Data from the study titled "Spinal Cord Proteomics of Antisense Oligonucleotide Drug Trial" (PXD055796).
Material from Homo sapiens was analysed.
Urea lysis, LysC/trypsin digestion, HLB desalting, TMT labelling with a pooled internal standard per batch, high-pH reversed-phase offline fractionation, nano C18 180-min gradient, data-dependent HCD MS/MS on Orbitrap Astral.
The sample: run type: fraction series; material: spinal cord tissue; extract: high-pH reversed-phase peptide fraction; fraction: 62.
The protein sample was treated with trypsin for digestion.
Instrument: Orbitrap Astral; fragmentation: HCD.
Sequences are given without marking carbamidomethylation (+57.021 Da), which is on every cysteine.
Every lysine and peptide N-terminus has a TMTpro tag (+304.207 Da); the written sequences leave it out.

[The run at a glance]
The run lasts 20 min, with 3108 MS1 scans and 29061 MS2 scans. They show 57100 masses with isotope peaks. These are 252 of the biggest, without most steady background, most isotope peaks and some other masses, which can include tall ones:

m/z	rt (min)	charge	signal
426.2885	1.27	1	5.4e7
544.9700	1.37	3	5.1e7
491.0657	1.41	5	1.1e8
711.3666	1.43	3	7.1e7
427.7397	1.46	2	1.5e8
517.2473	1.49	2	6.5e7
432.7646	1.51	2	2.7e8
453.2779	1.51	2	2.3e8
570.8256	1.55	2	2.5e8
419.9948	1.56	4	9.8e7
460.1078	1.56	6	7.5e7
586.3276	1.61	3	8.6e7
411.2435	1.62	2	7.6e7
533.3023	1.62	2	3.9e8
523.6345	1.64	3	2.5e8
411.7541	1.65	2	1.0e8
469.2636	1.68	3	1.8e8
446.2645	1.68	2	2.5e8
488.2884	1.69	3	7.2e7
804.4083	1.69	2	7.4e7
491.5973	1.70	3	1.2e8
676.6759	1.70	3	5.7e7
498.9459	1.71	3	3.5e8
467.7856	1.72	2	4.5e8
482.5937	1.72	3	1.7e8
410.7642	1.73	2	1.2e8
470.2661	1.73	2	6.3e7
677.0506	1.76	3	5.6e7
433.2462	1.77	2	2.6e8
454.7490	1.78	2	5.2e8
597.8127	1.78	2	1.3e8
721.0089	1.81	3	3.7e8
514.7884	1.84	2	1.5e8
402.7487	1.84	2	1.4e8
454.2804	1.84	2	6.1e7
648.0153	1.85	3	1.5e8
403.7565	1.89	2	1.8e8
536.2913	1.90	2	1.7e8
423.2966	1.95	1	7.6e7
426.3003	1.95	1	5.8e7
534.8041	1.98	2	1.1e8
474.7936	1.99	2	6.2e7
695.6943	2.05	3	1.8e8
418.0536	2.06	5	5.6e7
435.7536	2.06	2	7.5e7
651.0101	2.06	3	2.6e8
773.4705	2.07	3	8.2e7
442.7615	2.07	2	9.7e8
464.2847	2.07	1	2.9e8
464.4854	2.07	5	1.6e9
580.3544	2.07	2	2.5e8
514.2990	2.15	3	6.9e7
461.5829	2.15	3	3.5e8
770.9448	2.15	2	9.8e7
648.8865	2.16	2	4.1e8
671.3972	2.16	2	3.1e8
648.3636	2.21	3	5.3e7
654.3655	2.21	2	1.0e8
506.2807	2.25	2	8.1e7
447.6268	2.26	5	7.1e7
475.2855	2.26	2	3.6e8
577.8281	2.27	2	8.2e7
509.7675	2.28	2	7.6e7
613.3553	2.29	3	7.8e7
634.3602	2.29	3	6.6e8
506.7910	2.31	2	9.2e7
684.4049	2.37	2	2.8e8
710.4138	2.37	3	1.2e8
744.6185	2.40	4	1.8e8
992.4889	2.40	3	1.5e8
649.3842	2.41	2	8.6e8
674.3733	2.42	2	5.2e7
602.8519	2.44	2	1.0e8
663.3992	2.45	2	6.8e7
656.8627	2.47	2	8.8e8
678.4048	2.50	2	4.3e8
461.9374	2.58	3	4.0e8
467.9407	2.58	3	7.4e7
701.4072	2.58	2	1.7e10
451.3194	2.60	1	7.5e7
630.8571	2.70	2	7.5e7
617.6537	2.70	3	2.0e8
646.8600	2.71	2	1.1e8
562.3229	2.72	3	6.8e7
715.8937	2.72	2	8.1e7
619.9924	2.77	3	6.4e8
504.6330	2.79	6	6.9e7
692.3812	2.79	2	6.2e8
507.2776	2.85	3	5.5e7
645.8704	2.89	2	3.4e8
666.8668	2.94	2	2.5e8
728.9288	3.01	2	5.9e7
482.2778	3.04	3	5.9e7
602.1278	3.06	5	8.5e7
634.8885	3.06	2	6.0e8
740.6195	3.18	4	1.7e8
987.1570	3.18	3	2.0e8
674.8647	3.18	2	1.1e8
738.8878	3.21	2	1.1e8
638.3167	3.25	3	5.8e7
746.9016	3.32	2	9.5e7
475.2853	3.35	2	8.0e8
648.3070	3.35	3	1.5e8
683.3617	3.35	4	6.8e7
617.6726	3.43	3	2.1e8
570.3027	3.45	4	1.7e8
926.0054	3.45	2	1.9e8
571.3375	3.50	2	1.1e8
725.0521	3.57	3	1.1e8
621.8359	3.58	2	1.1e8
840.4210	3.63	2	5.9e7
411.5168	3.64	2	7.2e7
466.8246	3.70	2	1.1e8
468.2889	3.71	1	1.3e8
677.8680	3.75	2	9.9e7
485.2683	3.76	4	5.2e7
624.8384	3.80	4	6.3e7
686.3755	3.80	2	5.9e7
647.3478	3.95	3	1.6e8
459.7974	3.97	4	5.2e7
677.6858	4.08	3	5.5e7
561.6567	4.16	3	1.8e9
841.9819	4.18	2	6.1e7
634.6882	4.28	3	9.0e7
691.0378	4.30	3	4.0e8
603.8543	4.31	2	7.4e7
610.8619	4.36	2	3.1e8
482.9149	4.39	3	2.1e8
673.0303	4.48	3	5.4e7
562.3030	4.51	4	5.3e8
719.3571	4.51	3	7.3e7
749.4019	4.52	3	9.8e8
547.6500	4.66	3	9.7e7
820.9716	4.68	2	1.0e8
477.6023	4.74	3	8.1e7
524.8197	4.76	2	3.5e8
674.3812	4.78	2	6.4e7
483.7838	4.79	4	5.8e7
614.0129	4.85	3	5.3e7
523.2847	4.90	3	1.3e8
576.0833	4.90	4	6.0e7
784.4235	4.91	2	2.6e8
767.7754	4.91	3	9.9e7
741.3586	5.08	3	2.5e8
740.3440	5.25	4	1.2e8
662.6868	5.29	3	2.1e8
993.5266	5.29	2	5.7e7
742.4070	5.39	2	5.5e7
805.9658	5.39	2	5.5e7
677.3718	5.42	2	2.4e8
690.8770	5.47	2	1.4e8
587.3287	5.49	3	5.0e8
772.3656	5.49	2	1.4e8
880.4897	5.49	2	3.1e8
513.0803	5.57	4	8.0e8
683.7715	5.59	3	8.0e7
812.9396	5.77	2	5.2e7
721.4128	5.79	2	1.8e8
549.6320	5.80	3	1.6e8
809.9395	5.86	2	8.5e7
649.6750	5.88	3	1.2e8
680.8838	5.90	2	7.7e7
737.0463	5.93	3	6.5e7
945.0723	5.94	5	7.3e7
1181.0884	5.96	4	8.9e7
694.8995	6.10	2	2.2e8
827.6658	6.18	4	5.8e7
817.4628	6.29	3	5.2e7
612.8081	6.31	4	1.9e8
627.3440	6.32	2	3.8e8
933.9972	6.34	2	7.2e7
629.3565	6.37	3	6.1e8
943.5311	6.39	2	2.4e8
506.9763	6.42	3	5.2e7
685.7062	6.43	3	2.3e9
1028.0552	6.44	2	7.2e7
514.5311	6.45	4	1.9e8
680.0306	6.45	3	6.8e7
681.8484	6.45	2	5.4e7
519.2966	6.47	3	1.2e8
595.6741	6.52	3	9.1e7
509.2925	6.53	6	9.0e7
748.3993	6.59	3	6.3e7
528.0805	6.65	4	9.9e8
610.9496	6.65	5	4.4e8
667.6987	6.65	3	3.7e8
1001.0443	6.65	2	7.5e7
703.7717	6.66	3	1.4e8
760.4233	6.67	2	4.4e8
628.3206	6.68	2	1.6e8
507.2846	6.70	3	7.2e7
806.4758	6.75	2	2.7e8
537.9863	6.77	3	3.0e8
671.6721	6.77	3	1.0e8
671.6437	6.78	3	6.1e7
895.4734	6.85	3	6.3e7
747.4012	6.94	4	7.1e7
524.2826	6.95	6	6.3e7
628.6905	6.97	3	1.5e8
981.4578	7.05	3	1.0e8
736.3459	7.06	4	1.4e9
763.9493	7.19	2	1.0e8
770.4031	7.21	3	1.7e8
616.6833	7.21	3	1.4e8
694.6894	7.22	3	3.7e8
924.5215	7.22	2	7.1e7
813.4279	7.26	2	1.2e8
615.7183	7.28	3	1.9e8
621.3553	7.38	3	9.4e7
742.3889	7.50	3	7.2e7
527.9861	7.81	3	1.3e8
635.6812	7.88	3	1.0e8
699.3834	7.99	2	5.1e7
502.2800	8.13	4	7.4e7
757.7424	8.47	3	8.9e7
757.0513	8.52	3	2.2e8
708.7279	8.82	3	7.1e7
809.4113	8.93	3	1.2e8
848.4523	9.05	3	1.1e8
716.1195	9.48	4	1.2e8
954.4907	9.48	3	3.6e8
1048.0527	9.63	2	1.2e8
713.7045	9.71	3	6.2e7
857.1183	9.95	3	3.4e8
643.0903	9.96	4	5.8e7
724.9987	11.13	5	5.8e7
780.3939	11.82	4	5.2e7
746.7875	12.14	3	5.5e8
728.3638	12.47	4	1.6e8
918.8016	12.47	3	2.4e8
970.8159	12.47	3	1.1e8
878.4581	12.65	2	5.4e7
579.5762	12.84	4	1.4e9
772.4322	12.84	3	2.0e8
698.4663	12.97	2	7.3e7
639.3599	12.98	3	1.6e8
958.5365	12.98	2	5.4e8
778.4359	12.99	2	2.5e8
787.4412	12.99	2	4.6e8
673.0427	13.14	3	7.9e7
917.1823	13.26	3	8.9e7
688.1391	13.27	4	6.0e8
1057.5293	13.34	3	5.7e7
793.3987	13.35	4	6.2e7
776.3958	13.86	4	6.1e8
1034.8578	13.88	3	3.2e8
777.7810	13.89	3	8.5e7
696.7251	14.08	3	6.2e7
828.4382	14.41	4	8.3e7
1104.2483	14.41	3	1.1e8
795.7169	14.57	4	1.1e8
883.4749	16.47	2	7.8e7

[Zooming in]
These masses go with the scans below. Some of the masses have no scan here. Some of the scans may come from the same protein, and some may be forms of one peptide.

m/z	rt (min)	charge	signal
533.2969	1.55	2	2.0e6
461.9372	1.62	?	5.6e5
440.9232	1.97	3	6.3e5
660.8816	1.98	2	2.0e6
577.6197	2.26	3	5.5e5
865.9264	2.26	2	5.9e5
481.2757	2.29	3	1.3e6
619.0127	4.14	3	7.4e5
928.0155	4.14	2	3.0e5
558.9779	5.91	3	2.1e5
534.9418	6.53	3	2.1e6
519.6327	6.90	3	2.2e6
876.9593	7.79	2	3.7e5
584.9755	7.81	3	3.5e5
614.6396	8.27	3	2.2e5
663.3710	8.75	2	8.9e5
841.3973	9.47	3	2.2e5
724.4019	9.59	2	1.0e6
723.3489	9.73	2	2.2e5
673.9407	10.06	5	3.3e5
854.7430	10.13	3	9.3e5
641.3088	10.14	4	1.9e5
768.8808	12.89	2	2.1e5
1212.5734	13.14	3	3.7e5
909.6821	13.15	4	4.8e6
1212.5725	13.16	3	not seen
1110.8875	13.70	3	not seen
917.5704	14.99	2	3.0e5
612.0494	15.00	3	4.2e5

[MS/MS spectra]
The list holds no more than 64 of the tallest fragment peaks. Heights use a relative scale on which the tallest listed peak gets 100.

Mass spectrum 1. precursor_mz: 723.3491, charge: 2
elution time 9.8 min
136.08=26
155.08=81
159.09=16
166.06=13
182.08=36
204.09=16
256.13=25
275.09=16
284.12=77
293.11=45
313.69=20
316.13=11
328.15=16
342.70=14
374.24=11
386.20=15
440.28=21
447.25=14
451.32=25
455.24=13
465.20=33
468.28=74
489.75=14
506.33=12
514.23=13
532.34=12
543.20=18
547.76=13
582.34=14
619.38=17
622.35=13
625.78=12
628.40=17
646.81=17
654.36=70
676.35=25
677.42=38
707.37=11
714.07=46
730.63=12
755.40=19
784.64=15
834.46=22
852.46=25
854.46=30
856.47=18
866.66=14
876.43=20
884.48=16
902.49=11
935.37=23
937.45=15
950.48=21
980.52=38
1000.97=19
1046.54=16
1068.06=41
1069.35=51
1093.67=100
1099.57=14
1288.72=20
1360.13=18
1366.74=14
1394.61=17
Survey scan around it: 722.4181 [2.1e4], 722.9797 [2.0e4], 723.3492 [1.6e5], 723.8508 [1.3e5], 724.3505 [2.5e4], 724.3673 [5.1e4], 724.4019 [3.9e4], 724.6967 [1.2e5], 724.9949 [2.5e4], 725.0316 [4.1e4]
Annotation: 182.08 (y(1)+) | 465.20 (y(4)+) | 468.28 (b(1)+) | 654.36 (b(2)+) | 852.46 (b(4)+) | 293.11 (y(2)-H2O+) | 440.28 (a(1)+) | 284.12 (int. EPG) | 328.15 (int. PTE) | 514.23 (int. WPTE) | 136.08 (Y immonium) | 159.09 (W immonium)
Top hit: YWPTEPGEY
How sure: 0.98
Also possible: -
Protein: Filamin-C (FLNC, Q14315)

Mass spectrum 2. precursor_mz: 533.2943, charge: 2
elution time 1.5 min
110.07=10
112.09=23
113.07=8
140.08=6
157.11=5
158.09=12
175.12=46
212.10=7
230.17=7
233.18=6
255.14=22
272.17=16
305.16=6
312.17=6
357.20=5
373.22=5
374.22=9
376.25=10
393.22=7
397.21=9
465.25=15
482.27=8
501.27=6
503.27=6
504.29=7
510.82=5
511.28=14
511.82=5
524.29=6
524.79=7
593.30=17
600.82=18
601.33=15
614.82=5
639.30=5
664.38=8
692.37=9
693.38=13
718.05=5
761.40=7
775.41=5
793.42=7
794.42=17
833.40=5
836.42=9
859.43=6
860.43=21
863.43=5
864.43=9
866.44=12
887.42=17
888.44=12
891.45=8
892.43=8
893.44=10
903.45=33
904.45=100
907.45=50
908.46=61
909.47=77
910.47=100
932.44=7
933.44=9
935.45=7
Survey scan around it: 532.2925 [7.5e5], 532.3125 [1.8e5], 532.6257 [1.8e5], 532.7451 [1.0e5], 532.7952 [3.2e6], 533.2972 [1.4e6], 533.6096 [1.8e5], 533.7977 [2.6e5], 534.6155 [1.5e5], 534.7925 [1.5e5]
Annotation: no ion series assigned
Top hit: no peptide assigned

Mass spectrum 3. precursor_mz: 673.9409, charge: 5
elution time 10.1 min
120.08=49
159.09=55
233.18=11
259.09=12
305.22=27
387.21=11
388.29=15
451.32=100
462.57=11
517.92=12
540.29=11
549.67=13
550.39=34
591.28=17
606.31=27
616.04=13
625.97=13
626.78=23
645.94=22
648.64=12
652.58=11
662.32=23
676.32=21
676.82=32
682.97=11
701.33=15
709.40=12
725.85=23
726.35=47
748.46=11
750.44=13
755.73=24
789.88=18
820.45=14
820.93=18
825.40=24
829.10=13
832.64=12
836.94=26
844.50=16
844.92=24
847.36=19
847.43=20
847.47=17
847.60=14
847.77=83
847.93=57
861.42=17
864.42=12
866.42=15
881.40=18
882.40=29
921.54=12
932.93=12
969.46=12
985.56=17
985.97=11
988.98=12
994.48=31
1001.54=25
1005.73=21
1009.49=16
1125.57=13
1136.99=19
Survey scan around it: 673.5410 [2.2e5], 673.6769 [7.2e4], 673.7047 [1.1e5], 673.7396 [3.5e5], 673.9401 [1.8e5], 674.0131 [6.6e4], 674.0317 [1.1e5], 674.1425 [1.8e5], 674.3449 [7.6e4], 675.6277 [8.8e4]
Annotation: no ion series assigned
Top hit: no reliable match

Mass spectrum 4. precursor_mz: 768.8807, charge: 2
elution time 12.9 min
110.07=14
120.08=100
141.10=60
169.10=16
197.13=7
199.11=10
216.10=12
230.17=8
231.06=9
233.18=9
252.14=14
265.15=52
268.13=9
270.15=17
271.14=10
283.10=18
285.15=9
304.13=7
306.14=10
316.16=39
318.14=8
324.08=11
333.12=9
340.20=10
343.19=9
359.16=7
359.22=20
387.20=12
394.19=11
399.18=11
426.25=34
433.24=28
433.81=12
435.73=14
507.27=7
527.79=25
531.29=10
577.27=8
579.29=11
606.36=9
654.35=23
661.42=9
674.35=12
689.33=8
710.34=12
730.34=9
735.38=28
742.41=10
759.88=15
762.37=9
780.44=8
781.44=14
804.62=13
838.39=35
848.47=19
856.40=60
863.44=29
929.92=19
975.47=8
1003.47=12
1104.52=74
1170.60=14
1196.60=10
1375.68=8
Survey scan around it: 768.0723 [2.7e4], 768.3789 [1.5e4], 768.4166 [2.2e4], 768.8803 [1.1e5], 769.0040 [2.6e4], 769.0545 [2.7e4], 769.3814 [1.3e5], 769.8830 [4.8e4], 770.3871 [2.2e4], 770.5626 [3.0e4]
Annotation: 265.15 (y(2)+) | 433.24 (y(4)+) | 654.35 (b(3)+) | 856.40 (b(5)+) | 1003.47 (b(6)+) | 1104.52 (b(7)+) | 838.39 (b(5)-H2O+) | 975.47 (a(6)+) | 759.88 (parent-H2O++) | 252.14 (int. TPA-H2O) | 270.15 (int. TPA) | 316.16 (int. PAF) | 120.08 (F immonium)
Top hit: YADDSFTPAFV
How sure: 0.98
Also possible: -
Protein: Ras-related protein Rab-3A (RAB3A, P20336) (or a close relative)

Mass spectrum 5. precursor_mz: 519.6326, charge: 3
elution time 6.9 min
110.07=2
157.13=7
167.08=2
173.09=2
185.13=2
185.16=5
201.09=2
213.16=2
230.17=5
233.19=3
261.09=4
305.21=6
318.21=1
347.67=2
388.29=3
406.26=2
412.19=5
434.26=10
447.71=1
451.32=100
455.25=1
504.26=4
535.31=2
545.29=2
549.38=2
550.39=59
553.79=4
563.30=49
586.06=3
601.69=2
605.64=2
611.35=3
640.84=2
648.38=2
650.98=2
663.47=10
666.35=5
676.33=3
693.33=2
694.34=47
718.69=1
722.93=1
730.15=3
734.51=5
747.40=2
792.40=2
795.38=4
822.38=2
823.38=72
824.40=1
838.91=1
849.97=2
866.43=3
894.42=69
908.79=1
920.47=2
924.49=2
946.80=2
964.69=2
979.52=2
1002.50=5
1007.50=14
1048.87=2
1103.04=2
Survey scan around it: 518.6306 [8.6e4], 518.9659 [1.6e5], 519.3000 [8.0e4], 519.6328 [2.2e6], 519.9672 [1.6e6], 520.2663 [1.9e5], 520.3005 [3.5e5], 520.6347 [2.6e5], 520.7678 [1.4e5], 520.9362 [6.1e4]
Annotation: 451.32 (y(1)+) | 550.39 (y(2)+) | 663.47 (y(3)+) | 734.51 (y(4)+) | 694.34 (b(3)+) | 823.38 (b(4)+) | 894.42 (b(5)+) | 1007.50 (b(6)+) | 676.33 (b(3)-H2O+) | 666.35 (a(3)+) | 795.38 (a(4)+) | 866.43 (a(5)+) | 157.13 (int. AL-CO) | 173.09 (int. EA-CO) | 185.13 (int. AL) | 185.16 (int. LV-CO) | 201.09 (int. EA) | 213.16 (int. LV) | 305.21 (intact tag)
Top hit: MEEEALVK
How sure: 0.60
Also possible: MEEAELVK, 0.10
These differ by one swap of neighbours.

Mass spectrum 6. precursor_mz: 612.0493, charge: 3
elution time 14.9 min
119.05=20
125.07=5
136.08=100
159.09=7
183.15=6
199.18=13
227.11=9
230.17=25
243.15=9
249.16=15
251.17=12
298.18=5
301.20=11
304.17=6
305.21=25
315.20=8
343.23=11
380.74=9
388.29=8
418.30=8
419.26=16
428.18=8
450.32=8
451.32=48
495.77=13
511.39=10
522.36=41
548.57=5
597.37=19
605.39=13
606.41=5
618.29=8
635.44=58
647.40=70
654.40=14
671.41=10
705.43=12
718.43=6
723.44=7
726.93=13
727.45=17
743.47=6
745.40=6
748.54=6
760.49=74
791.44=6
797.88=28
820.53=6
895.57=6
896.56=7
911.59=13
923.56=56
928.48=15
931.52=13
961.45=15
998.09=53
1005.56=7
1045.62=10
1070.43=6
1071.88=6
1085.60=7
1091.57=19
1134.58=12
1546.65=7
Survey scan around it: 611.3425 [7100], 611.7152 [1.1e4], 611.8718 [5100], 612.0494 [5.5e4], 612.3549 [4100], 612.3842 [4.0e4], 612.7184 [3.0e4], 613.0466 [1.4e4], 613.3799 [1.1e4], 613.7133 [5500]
Annotation: 451.32 (y(1)+) | 522.36 (y(2)+) | 635.44 (y(3)+) | 748.54 (y(4)+) | 911.59 (y(5)+) | 418.30 (b(1)+) | 647.40 (b(3)+) | 760.49 (b(4)+) | 923.56 (b(5)+) | 743.47 (b(4)-NH3+) | 136.08 (Y immonium)
Top hit: LTQLYYLLAK
How sure: 0.99
Also possible: -
Protein: ADP-ribosylhydrolase ARH1 (ADPRH, P54922)

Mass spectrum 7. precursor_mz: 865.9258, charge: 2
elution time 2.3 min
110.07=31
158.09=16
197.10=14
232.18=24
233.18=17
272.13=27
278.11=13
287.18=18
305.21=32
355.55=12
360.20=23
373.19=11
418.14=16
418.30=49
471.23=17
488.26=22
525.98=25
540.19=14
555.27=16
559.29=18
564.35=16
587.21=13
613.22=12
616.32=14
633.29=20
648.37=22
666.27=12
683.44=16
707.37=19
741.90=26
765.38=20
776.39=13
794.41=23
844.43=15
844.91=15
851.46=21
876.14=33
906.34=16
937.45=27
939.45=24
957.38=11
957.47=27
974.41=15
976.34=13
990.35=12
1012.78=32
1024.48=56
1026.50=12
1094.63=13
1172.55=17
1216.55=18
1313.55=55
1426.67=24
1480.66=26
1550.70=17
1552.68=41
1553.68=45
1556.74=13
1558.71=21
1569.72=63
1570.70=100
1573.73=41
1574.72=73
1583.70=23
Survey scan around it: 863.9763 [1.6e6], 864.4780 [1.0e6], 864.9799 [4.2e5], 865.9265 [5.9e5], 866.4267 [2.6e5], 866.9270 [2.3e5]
Annotation: 360.20 (y(4)+) | 488.26 (y(5)+) | 559.29 (y(6)+) | 937.45 (y(9)+) | 1024.48 (y(10)+) | 1313.55 (y(12)+) | 418.30 (b(1)+) | 707.37 (b(3)+) | 794.41 (b(4)+) | 957.47 (b(5)+) | 1172.55 (b(7)+) | 1556.74 (b(12)+) | 158.09 (y(1)-NH3+) | 272.13 (y(3)-NH3+) | 471.23 (y(5)-NH3+) | 776.39 (b(4)-H2O+) | 939.45 (b(5)-H2O+) | 305.21 (intact tag)
Top hit: ICESYNTAQAGGR
How sure: 0.99
Also possible: -
Protein: RING finger and CHY zinc finger domain-containing protein 1 (RCHY1, Q96PM5)

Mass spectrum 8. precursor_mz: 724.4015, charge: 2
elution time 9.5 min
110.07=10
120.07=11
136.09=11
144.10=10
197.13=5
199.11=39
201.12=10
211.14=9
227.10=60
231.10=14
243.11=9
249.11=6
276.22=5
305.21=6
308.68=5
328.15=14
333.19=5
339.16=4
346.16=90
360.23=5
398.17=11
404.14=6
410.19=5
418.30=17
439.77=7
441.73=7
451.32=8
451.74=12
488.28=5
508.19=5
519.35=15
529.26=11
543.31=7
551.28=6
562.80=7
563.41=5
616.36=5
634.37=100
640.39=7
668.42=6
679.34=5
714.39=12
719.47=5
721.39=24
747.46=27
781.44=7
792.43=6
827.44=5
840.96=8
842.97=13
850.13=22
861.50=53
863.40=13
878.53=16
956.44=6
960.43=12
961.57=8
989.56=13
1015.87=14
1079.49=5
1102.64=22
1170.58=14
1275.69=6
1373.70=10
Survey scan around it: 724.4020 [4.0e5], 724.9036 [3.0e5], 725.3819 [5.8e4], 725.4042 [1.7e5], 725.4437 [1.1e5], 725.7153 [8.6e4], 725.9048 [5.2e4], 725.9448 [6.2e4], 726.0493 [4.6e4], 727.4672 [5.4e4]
Annotation: 120.07 (y(1)+) | 346.16 (y(3)+) | 418.30 (b(1)+) | 634.37 (b(3)+) | 747.46 (b(4)+) | 861.50 (b(5)+) | 989.56 (b(6)+) | 1102.64 (b(7)+) | 231.10 (y(2)-H2O+) | 328.15 (y(3)-H2O+) | 616.36 (b(3)-H2O+) | 719.47 (a(4)+) | 199.11 (int. PE-CO) | 211.14 (int. LP) | 227.10 (int. PE) | 243.11 (int. NQ) | 305.21 (intact tag)
Top hit: LTDINQLPET
How sure: 0.99
Also possible: -
Protein: Rab GTPase-binding effector protein 1 (RABEP1, Q15276)

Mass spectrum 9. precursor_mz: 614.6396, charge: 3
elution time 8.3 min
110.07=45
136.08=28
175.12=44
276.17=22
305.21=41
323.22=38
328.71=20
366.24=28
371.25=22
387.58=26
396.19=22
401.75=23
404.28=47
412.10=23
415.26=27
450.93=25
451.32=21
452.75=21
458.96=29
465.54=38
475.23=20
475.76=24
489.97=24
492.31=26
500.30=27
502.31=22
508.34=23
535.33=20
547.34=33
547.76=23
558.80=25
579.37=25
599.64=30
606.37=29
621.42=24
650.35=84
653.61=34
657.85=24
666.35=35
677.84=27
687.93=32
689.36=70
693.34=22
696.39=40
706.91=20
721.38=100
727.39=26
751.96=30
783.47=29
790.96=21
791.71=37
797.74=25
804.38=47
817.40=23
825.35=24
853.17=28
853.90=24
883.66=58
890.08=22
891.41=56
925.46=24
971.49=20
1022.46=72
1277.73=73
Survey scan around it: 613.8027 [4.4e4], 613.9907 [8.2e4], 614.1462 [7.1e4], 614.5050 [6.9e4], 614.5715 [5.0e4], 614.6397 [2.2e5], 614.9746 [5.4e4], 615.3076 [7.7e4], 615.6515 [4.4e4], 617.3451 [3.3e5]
Annotation: 175.12 (y(1)+) | 276.17 (y(2)+) | 689.36 (y(6)+) | 804.38 (y(7)+) | 891.41 (y(8)+) | 1022.46 (y(9)+) | 404.28 (b(1)+) | 535.33 (b(2)+) | 650.35 (b(3)+) | 721.38 (b(4)+) | 305.21 (intact tag)
Top hit: VMDAVMSDGNLETR
How sure: 0.99
Also possible: -
Protein: HEAT repeat-containing protein 5A (HEATR5A, Q86XA9)

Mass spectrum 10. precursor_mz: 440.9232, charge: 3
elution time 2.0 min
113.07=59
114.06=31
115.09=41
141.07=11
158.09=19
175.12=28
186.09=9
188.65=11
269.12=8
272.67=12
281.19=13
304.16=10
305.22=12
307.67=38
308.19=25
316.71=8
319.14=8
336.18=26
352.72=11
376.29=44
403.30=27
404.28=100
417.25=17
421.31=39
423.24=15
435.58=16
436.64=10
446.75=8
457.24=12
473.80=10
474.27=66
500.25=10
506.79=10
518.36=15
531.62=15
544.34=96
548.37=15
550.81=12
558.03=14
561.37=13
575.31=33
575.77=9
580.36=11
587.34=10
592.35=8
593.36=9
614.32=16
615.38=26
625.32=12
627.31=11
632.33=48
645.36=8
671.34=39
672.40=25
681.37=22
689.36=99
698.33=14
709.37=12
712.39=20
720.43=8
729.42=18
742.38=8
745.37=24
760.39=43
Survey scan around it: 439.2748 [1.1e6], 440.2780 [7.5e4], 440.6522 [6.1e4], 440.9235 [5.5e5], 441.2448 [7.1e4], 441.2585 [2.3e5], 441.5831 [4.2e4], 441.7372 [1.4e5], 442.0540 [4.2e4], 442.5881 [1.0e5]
Annotation: 175.12 (y(1)+) | 304.16 (y(2)+) | 417.25 (y(3)+) | 474.27 (y(4)+) | 575.31 (y(5)+) | 632.33 (y(6)+) | 689.36 (y(7)+) | 760.39 (y(8)+) | 404.28 (b(1)+) | 561.37 (b(2)+) | 281.19 (b(2)++) | 316.71 (b(3)++) | 158.09 (y(1)-NH3+) | 457.24 (y(4)-NH3+) | 614.32 (y(6)-H2O+) | 307.67 (y(6)-H2O++) | 671.34 (y(7)-H2O+) | 336.18 (y(7)-H2O++) | 742.38 (y(8)-H2O+) | 544.34 (b(2)-NH3+) | 272.67 (b(2)-NH3++) | 615.38 (b(3)-NH3+) | 308.19 (b(3)-NH3++) | 672.40 (b(4)-NH3+) | 729.42 (b(5)-NH3+) | 376.29 (a(1)+) | 186.09 (int. AGG) | 305.22 (intact tag)
Top hit: VR(cit)AGGTGLER
How sure: 0.90
Also possible: -
Protein: Filamin-C (FLNC, Q14315)

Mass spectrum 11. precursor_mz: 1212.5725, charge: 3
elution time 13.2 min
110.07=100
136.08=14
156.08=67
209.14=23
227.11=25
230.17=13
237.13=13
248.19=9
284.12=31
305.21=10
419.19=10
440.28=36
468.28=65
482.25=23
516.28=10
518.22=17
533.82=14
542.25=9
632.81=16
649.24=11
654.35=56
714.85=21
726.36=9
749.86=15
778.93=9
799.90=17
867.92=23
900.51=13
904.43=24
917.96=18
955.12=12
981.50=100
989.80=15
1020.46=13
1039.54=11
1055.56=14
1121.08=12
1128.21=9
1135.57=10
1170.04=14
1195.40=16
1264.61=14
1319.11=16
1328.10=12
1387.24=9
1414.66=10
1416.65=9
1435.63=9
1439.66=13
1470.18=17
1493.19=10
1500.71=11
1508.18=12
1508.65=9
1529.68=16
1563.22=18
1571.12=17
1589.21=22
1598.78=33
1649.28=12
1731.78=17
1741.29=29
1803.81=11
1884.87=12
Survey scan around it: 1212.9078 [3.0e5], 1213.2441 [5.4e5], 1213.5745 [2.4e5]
Annotation: 156.08 (y(1)+) | 227.11 (y(2)+) | 1055.56 (y(9)+) | 1414.66 (y(12)+) | 1529.68 (y(13)+) | 1328.10 (y(23)++) | 468.28 (b(1)+) | 654.35 (b(2)+) | 981.50 (b(5)+) | 1135.57 (b(7)+) | 1264.61 (b(8)+) | 867.92 (b(12)++) | 1319.11 (y(23)-H2O++) | 1416.65 (b(21)-H2O++) | 440.28 (a(1)+) | 209.14 (int. VH-CO) | 237.13 (int. VH) | 284.12 (int. EPG) | 518.22 (int. PGEYA) | 110.07 (H immonium) | 136.08 (Y immonium) | 305.21 (intact tag)
Top hit: YWPTEPGEYAVHVICDDEDIRDSPFIAH
How sure: 0.90
Also possible: -
Protein: Filamin-C (FLNC, Q14315)

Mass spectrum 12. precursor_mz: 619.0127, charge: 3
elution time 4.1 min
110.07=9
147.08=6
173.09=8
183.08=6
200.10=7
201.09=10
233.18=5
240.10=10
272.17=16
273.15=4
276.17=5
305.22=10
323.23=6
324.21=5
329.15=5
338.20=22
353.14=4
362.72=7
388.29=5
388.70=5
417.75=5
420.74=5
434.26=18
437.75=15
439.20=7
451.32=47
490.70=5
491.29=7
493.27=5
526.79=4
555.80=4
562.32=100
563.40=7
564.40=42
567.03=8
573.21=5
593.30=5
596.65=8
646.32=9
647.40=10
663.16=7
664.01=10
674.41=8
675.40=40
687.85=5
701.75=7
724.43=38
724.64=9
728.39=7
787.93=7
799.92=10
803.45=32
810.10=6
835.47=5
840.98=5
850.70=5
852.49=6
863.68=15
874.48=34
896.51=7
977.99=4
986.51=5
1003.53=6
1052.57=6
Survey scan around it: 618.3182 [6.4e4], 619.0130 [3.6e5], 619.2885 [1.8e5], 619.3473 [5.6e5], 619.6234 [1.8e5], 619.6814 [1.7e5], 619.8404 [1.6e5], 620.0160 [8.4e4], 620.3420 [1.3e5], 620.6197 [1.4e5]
Annotation: 451.32 (y(1)+) | 564.40 (y(2)+) | 724.43 (y(3)+) | 362.72 (y(3)++) | 852.49 (y(4)+) | 1052.57 (y(6)+) | 526.79 (y(6)++) | 434.26 (b(1)+) | 562.32 (b(2)+) | 675.40 (b(3)+) | 803.45 (b(4)+) | 1003.53 (b(6)+) | 835.47 (y(4)-NH3+) | 986.51 (b(6)-NH3+) | 647.40 (a(3)+) | 173.09 (int. AE-CO) | 183.08 (int. AE-H2O) | 200.10 (int. QA) | 201.09 (int. AE)
Top hit: EQIQAEQCLK
How sure: 0.99
Also possible: -
Protein: Rab GTPase-binding effector protein 1 (RABEP1, Q15276)

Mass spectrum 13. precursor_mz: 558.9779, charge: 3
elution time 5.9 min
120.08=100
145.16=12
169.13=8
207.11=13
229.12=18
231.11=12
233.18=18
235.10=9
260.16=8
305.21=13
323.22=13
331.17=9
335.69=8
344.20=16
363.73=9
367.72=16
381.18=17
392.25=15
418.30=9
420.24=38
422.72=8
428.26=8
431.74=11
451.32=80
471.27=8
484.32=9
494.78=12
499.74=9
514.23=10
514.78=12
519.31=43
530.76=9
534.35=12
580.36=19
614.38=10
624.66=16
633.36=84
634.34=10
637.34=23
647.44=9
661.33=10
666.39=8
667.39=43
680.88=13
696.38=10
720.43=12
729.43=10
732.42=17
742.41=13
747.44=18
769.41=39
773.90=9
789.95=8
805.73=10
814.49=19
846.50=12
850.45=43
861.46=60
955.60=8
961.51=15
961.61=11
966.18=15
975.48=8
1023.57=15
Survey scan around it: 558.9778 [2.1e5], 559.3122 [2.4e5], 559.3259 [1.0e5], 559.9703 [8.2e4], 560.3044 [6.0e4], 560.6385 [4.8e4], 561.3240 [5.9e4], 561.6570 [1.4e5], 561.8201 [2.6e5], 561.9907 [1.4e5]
Annotation: 451.32 (y(1)+) | 580.36 (y(2)+) | 667.39 (y(3)+) | 420.24 (b(1)+) | 519.31 (b(2)+) | 633.36 (b(3)+) | 732.42 (b(4)+) | 861.46 (b(5)+) | 392.25 (a(1)+) | 229.12 (int. VE) | 120.08 (F immonium) | 305.21 (intact tag)
Top hit: DVNVEFSEK
How sure: 0.99
Also possible: -
Protein: Protein SGT1 homolog (SUGT1, Q9Y2Z0)

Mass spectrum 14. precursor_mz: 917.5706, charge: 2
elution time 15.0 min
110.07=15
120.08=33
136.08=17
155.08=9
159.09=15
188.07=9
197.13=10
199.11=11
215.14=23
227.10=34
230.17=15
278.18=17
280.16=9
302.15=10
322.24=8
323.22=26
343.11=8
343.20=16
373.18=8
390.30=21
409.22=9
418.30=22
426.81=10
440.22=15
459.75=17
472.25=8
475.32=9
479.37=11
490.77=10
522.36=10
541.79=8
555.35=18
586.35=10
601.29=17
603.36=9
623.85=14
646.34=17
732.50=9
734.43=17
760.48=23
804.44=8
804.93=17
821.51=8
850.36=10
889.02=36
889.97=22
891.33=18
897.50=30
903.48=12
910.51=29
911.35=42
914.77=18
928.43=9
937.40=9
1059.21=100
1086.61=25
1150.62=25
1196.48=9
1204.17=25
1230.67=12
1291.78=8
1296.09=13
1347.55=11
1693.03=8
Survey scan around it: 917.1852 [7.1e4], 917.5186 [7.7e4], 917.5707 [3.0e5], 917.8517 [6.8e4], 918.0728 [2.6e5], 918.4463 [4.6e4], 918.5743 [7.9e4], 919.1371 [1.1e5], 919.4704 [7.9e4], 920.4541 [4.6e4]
The same neutral mass as scan 6, at another charge and at about the same time. Recurring here: that scan's b(1)+, b(4)+ and y(2)+.
Annotation: 522.36 (y(2)+) | 418.30 (b(1)+) | 760.48 (b(4)+) | 1086.61 (b(6)+) | 390.30 (a(1)+) | 732.50 (a(4)+) | 136.08 (Y immonium)
Top hit: LTQLYYLLAK
How sure: 0.90
Also possible: -
Protein: ADP-ribosylhydrolase ARH1 (ADPRH, P54922)

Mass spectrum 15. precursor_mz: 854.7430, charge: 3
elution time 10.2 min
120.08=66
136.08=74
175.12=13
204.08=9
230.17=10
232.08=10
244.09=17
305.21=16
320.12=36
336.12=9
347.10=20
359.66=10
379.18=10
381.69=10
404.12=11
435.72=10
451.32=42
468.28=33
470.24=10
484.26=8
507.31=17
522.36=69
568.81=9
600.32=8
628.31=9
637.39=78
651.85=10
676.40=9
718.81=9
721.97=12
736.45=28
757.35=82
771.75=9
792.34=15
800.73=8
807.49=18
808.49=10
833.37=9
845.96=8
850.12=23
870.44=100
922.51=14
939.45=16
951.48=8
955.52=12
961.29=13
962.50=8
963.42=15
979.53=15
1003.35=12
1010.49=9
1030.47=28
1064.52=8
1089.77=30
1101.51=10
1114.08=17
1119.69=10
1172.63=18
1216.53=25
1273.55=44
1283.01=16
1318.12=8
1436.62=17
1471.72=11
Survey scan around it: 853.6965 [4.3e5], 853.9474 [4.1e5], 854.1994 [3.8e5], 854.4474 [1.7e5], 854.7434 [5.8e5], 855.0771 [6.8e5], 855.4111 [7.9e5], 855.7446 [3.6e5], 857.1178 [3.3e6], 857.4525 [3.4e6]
Annotation: 451.32 (y(1)+) | 522.36 (y(2)+) | 637.39 (y(3)+) | 736.45 (y(4)+) | 807.49 (y(5)+) | 922.51 (y(6)+) | 979.53 (y(7)+) | 468.28 (b(1)+) | 628.31 (b(2)+) | 757.35 (b(3)+) | 870.44 (b(4)+) | 1030.47 (b(5)+) | 1101.51 (b(6)+) | 1216.53 (b(7)+) | 1273.55 (b(8)+) | 1436.62 (b(9)+) | 600.32 (a(2)+) | 204.08 (int. CA-CO) | 232.08 (int. CA) | 244.09 (int. ADG) | 320.12 (int. FGD) | 336.12 (int. DGY) | 347.10 (int. CAD) | 404.12 (int. CADG) | 120.08 (F immonium) | 136.08 (Y immonium) | 305.21 (intact tag)
Top hit: YCELCADGYFGDAVDAK
How sure: 0.99
Also possible: -
Protein: Laminin subunit alpha-2 (LAMA2, P24043)

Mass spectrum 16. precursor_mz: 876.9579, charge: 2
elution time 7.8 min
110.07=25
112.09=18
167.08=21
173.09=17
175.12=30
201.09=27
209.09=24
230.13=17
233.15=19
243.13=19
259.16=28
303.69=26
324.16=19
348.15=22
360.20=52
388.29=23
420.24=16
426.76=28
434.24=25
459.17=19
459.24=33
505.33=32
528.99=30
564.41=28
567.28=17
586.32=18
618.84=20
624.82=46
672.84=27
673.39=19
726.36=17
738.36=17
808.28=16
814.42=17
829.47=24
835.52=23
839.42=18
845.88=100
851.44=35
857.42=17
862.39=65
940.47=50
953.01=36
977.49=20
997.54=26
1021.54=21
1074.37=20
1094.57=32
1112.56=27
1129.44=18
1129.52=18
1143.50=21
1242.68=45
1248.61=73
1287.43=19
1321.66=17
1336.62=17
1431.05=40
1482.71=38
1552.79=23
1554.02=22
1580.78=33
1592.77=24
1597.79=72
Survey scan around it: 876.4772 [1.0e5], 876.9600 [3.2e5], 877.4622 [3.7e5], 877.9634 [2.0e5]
Annotation: 175.12 (y(1)+) | 360.20 (y(3)+) | 1248.61 (y(11)+) | 505.33 (b(2)+) | 1094.57 (b(7)+) | 112.09 (R-NH3 immonium)
Top hit: ISEISMEVAEQGR
How sure: 0.90
Also possible: -
Protein: Laminin subunit alpha-2 (LAMA2, P24043)

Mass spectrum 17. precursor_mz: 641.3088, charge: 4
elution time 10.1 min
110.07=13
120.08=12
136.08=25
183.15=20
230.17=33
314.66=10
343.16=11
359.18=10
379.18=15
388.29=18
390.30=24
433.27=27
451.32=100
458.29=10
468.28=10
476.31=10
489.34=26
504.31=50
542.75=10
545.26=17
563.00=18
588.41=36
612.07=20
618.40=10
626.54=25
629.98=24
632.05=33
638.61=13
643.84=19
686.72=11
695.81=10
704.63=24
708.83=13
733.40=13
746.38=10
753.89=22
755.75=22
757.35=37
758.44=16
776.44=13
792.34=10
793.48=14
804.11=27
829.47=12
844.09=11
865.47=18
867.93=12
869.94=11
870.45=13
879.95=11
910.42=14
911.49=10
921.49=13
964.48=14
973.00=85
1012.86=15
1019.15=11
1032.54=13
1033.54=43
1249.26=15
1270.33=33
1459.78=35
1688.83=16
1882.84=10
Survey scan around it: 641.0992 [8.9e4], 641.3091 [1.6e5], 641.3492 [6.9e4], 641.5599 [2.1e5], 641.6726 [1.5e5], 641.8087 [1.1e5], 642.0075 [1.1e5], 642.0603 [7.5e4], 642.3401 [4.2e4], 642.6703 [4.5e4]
The same neutral mass as scan 15, in a different charge state and at about the same time. The peaks in common include that scan's b(1)+, b(3)+, b(4)+ and y(1)+.
Annotation: 451.32 (y(1)+) | 468.28 (b(1)+) | 757.35 (b(3)+) | 870.45 (b(4)+) | 120.08 (F immonium) | 136.08 (Y immonium)
Top hit: YCELCADGYFGDAVDAK
How sure: 0.90
Also possible: -
Protein: Laminin subunit alpha-2 (LAMA2, P24043)

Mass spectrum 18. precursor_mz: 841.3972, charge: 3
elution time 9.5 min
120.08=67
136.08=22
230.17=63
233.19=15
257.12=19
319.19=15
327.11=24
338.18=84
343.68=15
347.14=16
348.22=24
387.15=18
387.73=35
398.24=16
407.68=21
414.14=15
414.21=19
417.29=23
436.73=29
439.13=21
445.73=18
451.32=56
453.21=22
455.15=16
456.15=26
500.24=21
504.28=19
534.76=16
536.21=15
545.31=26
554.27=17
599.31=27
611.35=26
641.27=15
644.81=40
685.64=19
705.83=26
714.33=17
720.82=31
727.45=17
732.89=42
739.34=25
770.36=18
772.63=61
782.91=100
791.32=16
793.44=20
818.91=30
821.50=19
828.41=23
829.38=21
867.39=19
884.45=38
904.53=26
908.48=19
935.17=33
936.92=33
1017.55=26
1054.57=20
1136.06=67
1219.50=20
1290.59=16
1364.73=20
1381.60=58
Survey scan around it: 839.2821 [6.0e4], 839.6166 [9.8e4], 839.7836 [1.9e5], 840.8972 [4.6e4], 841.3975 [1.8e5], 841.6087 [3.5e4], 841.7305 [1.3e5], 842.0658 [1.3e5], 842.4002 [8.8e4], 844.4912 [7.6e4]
Annotation: 338.18 (y(2)+) | 453.21 (y(3)+) | 867.39 (y(7)+) | 1381.60 (y(12)+) | 793.44 (b(5)+) | 1054.57 (b(7)+) | 120.08 (F immonium) | 136.08 (Y immonium)
Top hit: ISSSNNFSPSCVAEGLDDYR
How sure: 0.65
Also possible: -
Protein: Laminin subunit alpha-2 (LAMA2, P24043), if the peptide is right

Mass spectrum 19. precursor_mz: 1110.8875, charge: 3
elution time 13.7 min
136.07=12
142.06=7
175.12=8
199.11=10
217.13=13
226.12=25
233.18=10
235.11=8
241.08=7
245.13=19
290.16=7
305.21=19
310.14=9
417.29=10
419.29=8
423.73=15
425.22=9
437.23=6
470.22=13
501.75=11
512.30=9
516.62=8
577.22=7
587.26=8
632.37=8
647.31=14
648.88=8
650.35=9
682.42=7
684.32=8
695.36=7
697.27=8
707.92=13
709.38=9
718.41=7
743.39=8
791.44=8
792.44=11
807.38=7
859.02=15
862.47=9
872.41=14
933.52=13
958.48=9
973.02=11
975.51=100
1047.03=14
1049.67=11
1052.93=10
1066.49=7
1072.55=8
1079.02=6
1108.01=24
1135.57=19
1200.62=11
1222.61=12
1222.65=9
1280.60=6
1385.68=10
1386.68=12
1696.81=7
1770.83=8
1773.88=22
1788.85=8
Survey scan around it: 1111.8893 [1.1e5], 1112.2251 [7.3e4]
Annotation: 175.12 (y(1)+) | 791.44 (y(7)+) | 862.47 (y(8)+) | 933.52 (y(9)+) | 1135.57 (y(11)+) | 1222.61 (y(12)+) | 1385.68 (y(13)+) | 718.41 (b(4)+) | 975.51 (b(6)+) | 1072.55 (b(7)+) | 1200.62 (b(8)+) | 684.32 (y(13)-H2O++) | 1770.83 (y(17)-NH3+) | 958.48 (b(6)-NH3+) | 647.31 (int. PFVTSD) | 136.07 (Y immonium) | 305.21 (intact tag) | 1386.68 (y(13)+ 13C)
Top hit: LDGQQEPQPFVTSDVYSSDAAFGGILER
How sure: 0.90
Also possible: -
Protein: Myogenesis-regulating glycosidase (MYORG, Q6NSJ0)

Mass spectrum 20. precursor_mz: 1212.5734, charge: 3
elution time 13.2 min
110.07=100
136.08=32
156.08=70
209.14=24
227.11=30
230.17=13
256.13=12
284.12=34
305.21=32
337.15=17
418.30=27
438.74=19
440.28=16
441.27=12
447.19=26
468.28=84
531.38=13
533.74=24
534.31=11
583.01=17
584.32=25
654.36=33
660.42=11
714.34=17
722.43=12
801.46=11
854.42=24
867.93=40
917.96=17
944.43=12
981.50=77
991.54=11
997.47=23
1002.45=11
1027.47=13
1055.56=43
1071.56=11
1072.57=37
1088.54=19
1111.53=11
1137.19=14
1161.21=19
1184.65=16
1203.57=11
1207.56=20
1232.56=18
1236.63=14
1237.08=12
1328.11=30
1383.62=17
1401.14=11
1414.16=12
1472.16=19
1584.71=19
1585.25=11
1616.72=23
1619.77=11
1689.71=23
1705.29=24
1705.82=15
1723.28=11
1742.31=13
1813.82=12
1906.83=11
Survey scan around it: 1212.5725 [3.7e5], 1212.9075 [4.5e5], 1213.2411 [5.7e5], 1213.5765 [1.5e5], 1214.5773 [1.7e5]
The same precursor as scan 11 and at about the same time. Recurring here: that scan's b(1)+, b(2)+, b(5)+, b(12)++, y(1)+, y(2)+, y(9)+ and y(23)++.
Annotation: 156.08 (y(1)+) | 227.11 (y(2)+) | 584.32 (y(5)+) | 1055.56 (y(9)+) | 1689.71 (y(14)+) | 1328.11 (y(23)++) | 1584.71 (y(27)++) | 468.28 (b(1)+) | 654.36 (b(2)+) | 981.50 (b(5)+) | 867.93 (b(12)++) | 1111.53 (b(16)++) | 1705.29 (b(26)++) | 1383.62 (y(24)-H2O++) | 440.28 (a(1)+) | 284.12 (int. EPG) | 447.19 (int. PGEY) | 110.07 (H immonium) | 136.08 (Y immonium) | 305.21 (intact tag)
Top hit: YWPTEPGEYAVHVICDDEDIRDSPFIAH
How sure: 0.90
Also possible: -
Protein: Filamin-C (FLNC, Q14315)

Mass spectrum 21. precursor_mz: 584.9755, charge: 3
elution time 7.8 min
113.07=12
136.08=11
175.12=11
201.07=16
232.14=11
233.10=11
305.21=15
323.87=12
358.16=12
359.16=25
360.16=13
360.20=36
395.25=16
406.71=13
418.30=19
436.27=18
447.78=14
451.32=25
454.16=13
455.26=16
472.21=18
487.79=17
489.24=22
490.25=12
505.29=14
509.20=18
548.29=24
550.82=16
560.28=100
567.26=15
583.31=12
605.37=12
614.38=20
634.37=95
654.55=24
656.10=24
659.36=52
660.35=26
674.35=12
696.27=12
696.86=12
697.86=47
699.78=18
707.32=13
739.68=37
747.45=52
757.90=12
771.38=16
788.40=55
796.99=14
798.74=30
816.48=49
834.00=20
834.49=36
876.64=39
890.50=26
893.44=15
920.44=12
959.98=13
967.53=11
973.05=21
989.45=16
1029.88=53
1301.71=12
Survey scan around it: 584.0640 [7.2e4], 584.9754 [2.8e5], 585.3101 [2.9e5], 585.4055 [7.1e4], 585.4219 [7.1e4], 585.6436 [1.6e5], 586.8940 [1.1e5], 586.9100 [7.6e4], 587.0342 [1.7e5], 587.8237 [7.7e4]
Annotation: 175.12 (y(1)+) | 232.14 (y(2)+) | 360.20 (y(3)+) | 489.24 (y(4)+) | 560.28 (y(5)+) | 659.36 (y(6)+) | 788.40 (y(7)+) | 418.30 (b(1)+) | 634.37 (b(3)+) | 747.45 (b(4)+) | 834.49 (b(5)+) | 472.21 (y(4)-NH3+) | 771.38 (y(7)-NH3+) | 989.45 (y(9)-NH3+) | 816.48 (b(5)-H2O+) | 360.16 (int. MEV) | 305.21 (intact tag)
Top hit: ISEISMEVAEQGR
How sure: 0.99
Also possible: -
Protein: Laminin subunit alpha-2 (LAMA2, P24043)

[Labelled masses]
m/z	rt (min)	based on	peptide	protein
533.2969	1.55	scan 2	no label	-
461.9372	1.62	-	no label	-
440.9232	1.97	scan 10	VR(cit)AGGTGLER	FLNC
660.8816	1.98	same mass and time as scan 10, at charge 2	VR(cit)AGGTGLER	FLNC
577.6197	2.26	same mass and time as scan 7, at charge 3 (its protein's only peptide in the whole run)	ICESYNTAQAGGR	RCHY1 (rests on one peptide)
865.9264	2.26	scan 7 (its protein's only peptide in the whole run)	ICESYNTAQAGGR	RCHY1 (rests on one peptide)
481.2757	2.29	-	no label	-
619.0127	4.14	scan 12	EQIQAEQCLK	RABEP1
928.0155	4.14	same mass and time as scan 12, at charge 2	EQIQAEQCLK	RABEP1
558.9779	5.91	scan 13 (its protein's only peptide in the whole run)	DVNVEFSEK	SUGT1 (rests on one peptide)
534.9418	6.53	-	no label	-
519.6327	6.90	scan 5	MEEEALVK (uncertain)	-
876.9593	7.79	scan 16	ISEISMEVAEQGR	LAMA2
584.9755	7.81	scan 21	ISEISMEVAEQGR	LAMA2
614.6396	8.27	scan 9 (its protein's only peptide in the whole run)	VMDAVMSDGNLETR	HEATR5A (rests on one peptide)
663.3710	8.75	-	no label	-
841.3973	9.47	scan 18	ISSSNNFSPSCVAEGLDDYR (uncertain)	LAMA2, if the peptide is right
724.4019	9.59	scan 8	LTDINQLPET	RABEP1
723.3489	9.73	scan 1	YWPTEPGEY	FLNC
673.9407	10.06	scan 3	no label	-
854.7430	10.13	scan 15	YCELCADGYFGDAVDAK	LAMA2
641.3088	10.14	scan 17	YCELCADGYFGDAVDAK	LAMA2
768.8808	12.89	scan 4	YADDSFTPAFV	RAB3A (or a close relative)
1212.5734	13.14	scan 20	YWPTEPGEYAVHVICDDEDIRDSPFIAH	FLNC
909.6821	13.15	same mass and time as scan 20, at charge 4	YWPTEPGEYAVHVICDDEDIRDSPFIAH	FLNC
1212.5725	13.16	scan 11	YWPTEPGEYAVHVICDDEDIRDSPFIAH	FLNC
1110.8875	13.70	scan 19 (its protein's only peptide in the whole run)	LDGQQEPQPFVTSDVYSSDAAFGGILER	MYORG (rests on one peptide)
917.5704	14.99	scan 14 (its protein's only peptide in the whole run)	LTQLYYLLAK	ADPRH (rests on one peptide)
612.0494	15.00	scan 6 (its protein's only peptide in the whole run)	LTQLYYLLAK	ADPRH (rests on one peptide)

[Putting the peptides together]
- Scans 1, 10, 11 and 20: 3 peptides of Filamin-C (FLNC, Q14315). These scans cover residues 630-657 and 2317-2326 of its 2725 residues.
- Scans 8 and 12: 2 peptides of Rab GTPase-binding effector protein 1 (RABEP1, Q15276). These scans cover residues 711-720 and 853-862 of its 862 residues.
- Scans 15, 16, 17 and 21: 2 peptides of Laminin subunit alpha-2 (LAMA2, P24043). These scans cover residues 897-913 and 1354-1366 of its 3122 residues. Scan 18 may belong here too.